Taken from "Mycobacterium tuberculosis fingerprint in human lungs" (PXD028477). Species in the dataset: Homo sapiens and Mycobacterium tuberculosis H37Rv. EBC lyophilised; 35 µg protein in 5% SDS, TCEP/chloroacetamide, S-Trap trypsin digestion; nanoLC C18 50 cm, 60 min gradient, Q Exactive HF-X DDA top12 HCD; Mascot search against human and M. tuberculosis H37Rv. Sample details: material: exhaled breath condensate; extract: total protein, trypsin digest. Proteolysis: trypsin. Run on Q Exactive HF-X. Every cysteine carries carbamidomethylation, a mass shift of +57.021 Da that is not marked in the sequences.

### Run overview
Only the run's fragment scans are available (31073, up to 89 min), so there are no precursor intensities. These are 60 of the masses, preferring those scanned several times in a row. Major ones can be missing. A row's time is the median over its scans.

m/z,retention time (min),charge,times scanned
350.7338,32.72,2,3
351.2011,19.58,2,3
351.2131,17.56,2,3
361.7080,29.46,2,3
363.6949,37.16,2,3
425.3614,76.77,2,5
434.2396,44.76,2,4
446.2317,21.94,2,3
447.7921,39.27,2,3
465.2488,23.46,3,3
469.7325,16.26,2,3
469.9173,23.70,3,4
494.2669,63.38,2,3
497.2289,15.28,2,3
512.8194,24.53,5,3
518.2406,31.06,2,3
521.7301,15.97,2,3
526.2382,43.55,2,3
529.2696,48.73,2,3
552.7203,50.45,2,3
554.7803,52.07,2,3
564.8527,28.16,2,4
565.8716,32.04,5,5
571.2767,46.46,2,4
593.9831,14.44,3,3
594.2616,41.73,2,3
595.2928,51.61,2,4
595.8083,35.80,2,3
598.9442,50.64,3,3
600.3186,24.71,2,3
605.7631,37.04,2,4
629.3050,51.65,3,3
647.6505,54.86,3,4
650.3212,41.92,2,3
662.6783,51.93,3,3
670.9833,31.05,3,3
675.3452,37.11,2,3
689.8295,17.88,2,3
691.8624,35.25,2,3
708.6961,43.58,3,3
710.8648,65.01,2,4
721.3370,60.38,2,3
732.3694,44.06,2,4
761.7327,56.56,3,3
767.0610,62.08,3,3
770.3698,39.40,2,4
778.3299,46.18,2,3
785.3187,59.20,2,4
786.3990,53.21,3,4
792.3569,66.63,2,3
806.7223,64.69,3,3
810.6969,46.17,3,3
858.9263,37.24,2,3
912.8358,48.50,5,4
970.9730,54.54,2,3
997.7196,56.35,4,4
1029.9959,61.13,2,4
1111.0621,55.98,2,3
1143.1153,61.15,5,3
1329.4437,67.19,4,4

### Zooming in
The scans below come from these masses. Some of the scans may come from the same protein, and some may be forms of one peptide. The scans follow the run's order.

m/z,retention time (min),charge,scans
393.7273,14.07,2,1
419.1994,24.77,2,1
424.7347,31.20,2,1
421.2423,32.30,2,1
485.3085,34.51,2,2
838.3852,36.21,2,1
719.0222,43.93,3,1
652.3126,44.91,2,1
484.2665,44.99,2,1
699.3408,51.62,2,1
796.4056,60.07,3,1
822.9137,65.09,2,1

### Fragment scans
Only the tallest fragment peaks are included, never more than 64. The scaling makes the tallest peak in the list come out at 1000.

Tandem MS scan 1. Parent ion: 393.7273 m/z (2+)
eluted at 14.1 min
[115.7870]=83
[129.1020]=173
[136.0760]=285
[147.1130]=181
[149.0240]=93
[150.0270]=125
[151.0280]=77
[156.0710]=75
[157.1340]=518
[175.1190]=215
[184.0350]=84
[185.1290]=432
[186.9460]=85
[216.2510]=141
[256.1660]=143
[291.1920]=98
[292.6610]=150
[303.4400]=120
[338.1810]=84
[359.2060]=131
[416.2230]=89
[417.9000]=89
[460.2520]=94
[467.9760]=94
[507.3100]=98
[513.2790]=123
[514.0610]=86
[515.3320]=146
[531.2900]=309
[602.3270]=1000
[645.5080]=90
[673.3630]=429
Sequence: LAAATPSR (99%)
Explained peaks:
- 602.33: y6
- 157.13: a2
- 185.13: b2
- 673.36: y7
- 531.29: y5
- 175.12: y1
- 292.66: y6-H2O++
- 256.17: b3
- 359.21: y3
- 513.28: y5-H2O
- 460.25: y4

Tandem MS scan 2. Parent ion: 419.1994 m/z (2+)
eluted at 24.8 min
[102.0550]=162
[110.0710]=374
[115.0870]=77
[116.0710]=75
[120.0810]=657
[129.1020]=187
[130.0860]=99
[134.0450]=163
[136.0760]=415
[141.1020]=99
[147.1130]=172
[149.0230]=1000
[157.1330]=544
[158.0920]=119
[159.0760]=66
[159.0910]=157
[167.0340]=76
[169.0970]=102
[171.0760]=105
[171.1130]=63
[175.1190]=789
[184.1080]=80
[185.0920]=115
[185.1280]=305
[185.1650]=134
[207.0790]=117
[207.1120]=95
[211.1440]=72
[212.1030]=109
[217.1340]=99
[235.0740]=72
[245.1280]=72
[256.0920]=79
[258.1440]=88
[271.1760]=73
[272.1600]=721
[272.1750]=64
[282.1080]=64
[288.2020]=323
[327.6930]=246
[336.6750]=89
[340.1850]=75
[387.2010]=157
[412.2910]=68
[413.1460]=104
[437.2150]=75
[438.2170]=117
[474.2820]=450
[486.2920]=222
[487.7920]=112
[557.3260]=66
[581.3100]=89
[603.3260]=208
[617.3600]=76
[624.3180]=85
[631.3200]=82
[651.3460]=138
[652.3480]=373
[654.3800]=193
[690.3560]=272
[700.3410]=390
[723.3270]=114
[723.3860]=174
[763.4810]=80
Sequence: not identified

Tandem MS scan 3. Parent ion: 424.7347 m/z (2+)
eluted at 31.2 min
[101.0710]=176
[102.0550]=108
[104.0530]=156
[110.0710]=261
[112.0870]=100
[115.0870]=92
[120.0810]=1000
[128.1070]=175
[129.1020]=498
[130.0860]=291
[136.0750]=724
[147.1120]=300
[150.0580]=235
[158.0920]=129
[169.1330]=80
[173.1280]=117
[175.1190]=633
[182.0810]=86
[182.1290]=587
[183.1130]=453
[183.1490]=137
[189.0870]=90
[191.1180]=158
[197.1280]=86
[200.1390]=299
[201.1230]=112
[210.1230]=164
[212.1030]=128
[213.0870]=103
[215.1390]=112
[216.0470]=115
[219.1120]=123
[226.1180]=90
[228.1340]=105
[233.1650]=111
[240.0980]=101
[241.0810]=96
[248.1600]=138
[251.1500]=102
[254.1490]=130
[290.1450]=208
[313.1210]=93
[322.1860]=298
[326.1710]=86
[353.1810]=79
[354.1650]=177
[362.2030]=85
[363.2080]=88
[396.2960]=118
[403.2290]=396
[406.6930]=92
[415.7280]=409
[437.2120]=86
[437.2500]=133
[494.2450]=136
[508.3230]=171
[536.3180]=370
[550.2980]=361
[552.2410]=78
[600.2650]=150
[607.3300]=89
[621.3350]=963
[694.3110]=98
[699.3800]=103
Sequence: QVAFLDR (98%)
Explained peaks:
- 120.08: imm F
- 621.34: y5
- 175.12: y1
- 415.73: precursor-H2O++
- 403.23: y3
- 550.30: y4
- 200.14: a2
- 290.15: y2
- 101.07: a1
- 210.12: b2-H2O
- 158.09: y1-NH3
- 228.13: b2
- 112.09: imm R-NH3

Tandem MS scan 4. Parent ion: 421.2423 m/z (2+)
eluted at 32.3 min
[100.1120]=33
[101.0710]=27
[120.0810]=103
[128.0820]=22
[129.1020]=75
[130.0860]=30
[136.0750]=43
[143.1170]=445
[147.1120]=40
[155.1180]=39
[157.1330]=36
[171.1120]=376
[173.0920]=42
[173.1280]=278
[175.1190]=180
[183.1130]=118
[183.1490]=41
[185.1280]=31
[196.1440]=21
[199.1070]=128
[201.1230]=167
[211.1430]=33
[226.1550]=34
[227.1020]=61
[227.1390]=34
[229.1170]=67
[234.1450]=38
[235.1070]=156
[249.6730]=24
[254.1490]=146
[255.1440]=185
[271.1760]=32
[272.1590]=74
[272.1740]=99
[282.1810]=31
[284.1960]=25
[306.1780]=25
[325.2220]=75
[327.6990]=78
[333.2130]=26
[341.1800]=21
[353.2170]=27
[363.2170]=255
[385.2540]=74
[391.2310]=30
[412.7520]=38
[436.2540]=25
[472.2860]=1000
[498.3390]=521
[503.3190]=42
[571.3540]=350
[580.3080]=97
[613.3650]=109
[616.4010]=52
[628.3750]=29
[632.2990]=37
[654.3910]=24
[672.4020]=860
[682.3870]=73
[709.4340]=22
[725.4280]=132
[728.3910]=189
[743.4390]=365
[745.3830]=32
Sequence: IDDPILR (95%)
Explained peaks:
- 498.34: y4
- 728.39: y6
- 175.12: y1
- 201.12: a2
- 613.37: y5
- 229.12: b2
- 271.18: y2-NH3
- 249.67: y4++
Likely interfering peptide: VATVSLPR (2+), giving b2 171.11, b3 272.16, y3 385.25, y4 472.29, y5 571.35, y6 672.40, y7 743.44

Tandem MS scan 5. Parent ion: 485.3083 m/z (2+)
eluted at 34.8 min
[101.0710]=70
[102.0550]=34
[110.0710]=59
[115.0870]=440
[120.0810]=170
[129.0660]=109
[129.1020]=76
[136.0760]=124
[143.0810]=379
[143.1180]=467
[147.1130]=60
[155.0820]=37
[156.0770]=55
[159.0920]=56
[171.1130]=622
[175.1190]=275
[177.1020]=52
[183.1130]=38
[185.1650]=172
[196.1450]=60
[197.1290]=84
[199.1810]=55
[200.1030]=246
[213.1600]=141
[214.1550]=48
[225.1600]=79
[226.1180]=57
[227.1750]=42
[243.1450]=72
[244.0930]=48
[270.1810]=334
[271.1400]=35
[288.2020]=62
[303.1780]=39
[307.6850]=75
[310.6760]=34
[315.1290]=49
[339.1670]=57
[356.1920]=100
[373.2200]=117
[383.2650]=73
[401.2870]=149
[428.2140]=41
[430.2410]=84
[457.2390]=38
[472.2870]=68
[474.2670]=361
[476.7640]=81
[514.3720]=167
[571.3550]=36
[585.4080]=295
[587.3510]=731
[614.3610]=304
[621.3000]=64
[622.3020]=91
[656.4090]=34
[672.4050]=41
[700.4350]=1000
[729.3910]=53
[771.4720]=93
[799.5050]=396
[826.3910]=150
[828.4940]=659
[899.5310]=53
Sequence: AVVLITPTR (99%)
Explained peaks:
- 700.44: y6
- 587.35: y5
- 171.11: b2
- 143.12: a2
- 799.51: y7
- 474.27: y4
- 270.18: b3
- 175.12: y1
- 185.17: int VL-CO
- 213.16: int VL
- 373.22: y3
- 356.19: y3-NH3
- 383.27: b4
- 199.18: int LI-CO
- 227.18: int LI
- 457.24: y4-NH3
Likely interfering peptide: AAGADALIIR (2+), giving b2 143.08, b3 200.10, b4 271.14, y2 288.20, y3 401.29, y4 514.37, y5 585.41, y7 771.47, y8 828.49, y9 899.53

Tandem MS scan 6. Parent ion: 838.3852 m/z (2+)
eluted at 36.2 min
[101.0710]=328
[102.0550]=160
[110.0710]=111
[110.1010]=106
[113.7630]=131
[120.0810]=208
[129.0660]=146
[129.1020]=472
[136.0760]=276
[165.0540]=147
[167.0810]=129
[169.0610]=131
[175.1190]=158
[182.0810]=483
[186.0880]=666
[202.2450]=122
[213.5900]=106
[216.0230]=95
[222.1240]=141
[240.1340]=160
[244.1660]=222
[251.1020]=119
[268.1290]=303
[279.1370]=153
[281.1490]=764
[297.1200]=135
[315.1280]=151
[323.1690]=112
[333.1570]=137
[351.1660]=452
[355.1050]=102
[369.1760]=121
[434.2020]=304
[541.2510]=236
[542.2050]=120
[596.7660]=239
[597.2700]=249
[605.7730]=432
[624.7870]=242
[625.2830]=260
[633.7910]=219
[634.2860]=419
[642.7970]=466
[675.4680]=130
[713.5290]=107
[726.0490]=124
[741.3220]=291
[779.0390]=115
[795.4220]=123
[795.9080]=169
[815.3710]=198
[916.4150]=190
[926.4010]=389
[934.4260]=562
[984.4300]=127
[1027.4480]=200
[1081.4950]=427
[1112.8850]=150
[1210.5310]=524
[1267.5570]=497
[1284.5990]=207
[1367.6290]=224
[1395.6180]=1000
Sequence: not identified

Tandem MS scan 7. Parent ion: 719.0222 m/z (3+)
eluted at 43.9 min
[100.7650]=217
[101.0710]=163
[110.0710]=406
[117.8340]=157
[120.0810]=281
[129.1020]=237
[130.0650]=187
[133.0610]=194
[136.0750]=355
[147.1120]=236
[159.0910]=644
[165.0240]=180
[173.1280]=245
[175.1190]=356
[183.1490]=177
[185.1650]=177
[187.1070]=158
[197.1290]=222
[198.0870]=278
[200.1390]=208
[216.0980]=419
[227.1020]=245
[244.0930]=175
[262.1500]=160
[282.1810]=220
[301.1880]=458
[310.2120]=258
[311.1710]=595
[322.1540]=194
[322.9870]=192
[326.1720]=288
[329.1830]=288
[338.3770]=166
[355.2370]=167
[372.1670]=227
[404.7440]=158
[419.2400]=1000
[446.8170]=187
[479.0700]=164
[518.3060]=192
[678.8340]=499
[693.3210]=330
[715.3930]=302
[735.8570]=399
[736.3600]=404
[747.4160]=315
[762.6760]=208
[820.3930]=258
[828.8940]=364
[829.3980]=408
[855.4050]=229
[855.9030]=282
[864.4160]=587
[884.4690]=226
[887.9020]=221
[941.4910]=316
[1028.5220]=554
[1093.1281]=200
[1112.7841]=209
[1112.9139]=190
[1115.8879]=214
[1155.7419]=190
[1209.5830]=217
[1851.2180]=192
Sequence: AGSLVAWNAEQSGHTQVPFR (90%)
Explained peaks:
- 419.24: y3
- 159.09: imm W
- 311.17: b4-H2O
- 864.42: y15++
- 1028.52: y9
- 678.83: y12++
- 301.19: a4
- 216.10: b3
- 829.40: y14++ isotope
- 110.07: imm H
- 736.36: y13++ isotope
- 735.86: y13++
- 828.89: y14++
- 175.12: y1
- 941.49: y8
- 747.42: y6
- 329.18: b4
- 855.90: y15-NH3++
- 120.08: imm F
- 198.09: b3-H2O
- 820.39: y14-NH3++
- 855.41: y15-H2O++
- 372.17: int AWN
- 884.47: y7
- 197.13: int VP
- 518.31: y4
- 101.07: a2

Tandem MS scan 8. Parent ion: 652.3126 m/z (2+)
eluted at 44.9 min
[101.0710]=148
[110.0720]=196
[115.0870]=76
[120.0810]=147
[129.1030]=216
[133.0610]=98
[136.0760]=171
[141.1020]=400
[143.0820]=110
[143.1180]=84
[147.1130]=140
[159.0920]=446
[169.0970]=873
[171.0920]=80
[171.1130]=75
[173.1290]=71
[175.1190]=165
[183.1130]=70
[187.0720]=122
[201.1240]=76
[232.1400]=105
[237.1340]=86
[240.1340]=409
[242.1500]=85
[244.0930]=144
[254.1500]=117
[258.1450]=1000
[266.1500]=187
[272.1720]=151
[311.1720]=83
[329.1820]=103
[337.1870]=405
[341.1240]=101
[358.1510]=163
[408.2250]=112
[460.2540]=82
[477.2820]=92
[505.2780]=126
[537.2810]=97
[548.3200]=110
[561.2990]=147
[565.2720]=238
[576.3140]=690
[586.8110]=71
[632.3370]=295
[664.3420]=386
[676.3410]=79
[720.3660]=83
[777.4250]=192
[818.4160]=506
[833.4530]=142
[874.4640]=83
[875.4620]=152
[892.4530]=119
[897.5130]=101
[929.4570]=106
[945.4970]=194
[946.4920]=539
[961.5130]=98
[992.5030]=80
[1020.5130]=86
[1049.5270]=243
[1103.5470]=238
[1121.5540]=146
Sequence: NGWQWATVEGR (99%)
Explained peaks:
- 818.42: y7
- 159.09: imm W
- 632.34: y6
- 175.12: y1
- 358.15: b3
- 101.07: imm Q
- 561.30: y5
- 232.14: y2
- 341.12: b3-NH3
- 460.25: y4

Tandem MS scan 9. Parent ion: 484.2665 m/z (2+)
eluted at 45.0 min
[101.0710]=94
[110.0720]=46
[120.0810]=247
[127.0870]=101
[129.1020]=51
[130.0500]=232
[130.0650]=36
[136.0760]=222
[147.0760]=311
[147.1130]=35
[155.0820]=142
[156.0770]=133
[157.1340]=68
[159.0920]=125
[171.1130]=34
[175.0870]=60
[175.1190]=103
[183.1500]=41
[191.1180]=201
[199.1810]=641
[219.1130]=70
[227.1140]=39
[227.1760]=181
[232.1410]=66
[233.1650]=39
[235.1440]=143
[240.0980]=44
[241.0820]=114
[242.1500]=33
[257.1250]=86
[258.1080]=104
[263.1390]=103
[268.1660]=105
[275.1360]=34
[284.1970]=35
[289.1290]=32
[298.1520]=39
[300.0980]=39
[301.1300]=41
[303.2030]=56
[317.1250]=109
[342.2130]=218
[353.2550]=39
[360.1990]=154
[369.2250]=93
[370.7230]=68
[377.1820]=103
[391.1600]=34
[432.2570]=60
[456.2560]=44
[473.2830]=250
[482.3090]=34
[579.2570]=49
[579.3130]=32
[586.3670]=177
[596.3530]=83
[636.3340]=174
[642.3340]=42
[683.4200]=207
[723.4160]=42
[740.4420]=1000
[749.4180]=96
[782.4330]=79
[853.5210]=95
Sequence: AFIGFEGVK (80%)
Explained peaks:
- 120.08: imm F
- 191.12: a2
- 636.33: y6
- 749.42: y7
- 219.11: b2
- 303.20: y3
- 129.10: y1-H2O
- 147.11: y1
- 579.31: y5
Likely interfering peptide: LLGPLLQGR (2+), giving y1 175.12, b2 227.18, y2 232.14, b3 284.20, y3 360.20, y4 473.28, y5 586.37, y6 683.42, y7 740.44, y8 853.52

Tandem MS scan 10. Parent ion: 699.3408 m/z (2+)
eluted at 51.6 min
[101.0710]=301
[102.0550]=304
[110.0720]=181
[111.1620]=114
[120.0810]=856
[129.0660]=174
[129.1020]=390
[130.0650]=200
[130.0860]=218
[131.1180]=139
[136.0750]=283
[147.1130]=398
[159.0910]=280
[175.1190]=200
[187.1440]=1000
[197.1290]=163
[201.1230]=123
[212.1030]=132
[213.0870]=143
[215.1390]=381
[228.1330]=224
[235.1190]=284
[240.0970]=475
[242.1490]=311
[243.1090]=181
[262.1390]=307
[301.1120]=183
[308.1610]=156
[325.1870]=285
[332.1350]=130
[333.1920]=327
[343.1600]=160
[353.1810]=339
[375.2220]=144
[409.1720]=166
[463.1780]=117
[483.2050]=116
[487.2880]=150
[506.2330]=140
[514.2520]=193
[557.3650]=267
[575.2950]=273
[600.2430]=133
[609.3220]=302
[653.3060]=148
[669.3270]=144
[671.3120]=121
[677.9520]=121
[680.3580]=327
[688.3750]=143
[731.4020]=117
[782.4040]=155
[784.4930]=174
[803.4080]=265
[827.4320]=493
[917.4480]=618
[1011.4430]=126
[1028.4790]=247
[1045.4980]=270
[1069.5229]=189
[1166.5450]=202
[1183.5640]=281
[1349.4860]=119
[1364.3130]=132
Sequence: (pyro)-QQIQNDLNQWK (90%)
Explained peaks:
- 917.45: y7
- 240.10: b2
- 147.11: y1
- 129.10: y1-H2O
- 353.18: b3
- 333.19: y2
- 101.07: imm Q
- 325.19: a3
- 159.09: imm W
- 575.30: y4
- 1045.50: y8
- 803.41: y6
- 1028.48: y8-NH3
- 130.09: y1-NH3
- 514.25: y8-H2O++
- 343.16: int NDL
- 688.38: y5
- 212.10: a2
Likely interfering peptide: TLNNQFASFIDK (2+), giving b2 215.14, y2 262.14, y3 375.22, y5 609.32, y6 680.36, y7 827.43

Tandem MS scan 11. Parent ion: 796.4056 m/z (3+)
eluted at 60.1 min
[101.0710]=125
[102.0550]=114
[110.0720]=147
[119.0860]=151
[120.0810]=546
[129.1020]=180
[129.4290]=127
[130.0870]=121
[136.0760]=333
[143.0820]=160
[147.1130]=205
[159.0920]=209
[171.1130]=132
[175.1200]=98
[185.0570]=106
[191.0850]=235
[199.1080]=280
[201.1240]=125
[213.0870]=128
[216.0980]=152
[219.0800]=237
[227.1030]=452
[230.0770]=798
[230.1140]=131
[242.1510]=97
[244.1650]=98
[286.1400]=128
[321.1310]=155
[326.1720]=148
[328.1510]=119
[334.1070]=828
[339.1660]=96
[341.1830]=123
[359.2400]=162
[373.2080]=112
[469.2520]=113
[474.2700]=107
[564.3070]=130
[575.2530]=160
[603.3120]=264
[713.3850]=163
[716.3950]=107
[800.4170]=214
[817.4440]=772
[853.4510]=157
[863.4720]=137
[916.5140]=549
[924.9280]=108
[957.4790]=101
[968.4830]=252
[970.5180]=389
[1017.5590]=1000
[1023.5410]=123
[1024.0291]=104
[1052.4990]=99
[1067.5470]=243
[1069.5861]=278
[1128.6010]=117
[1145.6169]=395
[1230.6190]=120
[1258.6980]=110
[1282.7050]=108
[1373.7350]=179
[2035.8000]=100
Sequence: DNLGDFTTAGLNVVGISPDKPEK (90%)
Explained peaks:
- 230.08: b2
- 120.08: imm F
- 970.52: y9
- 1069.59: y10
- 800.42: y7
- 147.11: y1
- 129.10: y1-H2O
- 713.39: y6
- 863.47: y17++
- 230.11: int TAG
- 286.14: int LGD
- 341.18: int PDK
- 130.09: y1-NH3
- 102.06: imm E
- 373.21: y3
- 1282.71: y12
- 242.15: y4-H2O++

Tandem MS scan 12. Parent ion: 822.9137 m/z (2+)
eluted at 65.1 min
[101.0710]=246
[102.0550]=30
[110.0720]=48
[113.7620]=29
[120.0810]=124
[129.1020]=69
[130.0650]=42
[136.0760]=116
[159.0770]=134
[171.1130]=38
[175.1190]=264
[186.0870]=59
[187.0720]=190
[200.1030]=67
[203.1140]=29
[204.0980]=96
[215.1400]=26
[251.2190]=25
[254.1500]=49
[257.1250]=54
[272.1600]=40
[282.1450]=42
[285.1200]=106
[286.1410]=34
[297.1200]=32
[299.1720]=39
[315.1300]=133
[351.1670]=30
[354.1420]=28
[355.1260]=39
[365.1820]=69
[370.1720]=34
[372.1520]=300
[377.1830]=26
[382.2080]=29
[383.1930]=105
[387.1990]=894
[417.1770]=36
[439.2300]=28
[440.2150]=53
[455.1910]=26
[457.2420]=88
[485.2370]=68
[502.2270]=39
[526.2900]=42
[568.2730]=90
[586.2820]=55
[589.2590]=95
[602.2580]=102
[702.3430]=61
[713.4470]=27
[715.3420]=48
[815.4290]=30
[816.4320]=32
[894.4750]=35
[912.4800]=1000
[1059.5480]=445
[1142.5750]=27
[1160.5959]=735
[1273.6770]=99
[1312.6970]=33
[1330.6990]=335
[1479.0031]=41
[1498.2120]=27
Sequence: DAQGLTFPLLSDPDR (99%)
Explained peaks:
- 912.48: y8
- 387.20: y3
- 1160.60: y10
- 1059.55: y9
- 1330.70: y12
- 372.15: b4
- 175.12: y1
- 101.07: imm Q
- 187.07: b2
- 159.08: a2
- 315.13: b3
- 120.08: imm F
- 1273.68: y11
- 589.26: y5
- 568.27: b6-H2O
- 457.24: a5
- 485.24: b5
- 200.10: int AQ
- 702.34: y6
- 186.09: int QG
- 586.28: b6
- 257.13: int AQG
- 254.15: int GLT-H2O
- 715.34: b7-H2O
- 526.29: int PLLSD
- 272.16: int GLT
- 502.23: y4
- 355.13: b4-NH3
- 299.17: int QGL
- 171.11: int GL
- 894.48: y8-H2O
- 370.17: y3-NH3
- 1312.70: y12-H2O
- 816.43: y7 isotope
- 297.12: b3-H2O
- 815.43: y7
- 354.14: b4-H2O
- 215.14: int LT

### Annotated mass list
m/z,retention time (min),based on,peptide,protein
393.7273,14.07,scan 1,LAAATPSR,Probable sugar transferase (P71795)
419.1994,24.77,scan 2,no label,-
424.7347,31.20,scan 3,QVAFLDR,Probable sugar transferase (P71795)
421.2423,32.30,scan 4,IDDPILR,apeB
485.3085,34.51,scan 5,AVVLITPTR,Conserved protein (O07754)
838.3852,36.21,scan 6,no label,-
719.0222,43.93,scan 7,AGSLVAWNAEQSGHTQVPFR,apeB
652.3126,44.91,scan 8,NGWQWATVEGR,Conserved protein (O07754)
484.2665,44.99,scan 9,AFIGFEGVK (uncertain),"DSP, if the peptide is right"
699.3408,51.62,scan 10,(pyro)-QQIQNDLNQWK,DSP
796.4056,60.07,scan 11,DNLGDFTTAGLNVVGISPDKPEK,bcp
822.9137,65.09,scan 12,DAQGLTFPLLSDPDR,bcp

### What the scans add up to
- Scans 1 and 3: 2 peptides of Probable sugar transferase (Rv1516c, P71795, Mycobacterium tuberculosis). These scans cover residues 111-117 and 312-319 of its 336 residues.
- Scans 4 and 7: 2 peptides of Probable M18 family aminopeptidase 2 (apeB, P9WHT1, Mycobacterium tuberculosis). These scans cover residues 55-74 and 140-146 of its 433 residues.
- Scans 5 and 8: 2 peptides of Conserved protein (Rv1875, O07754, Mycobacterium tuberculosis). These scans cover residues 74-84 and 134-142 of its 147 residues.
- Scans 11 and 12: 2 peptides of Putative peroxiredoxin Rv2521 (bcp, P9WIE1, Mycobacterium tuberculosis). These scans cover residues 58-80 and 86-100 of its 157 residues.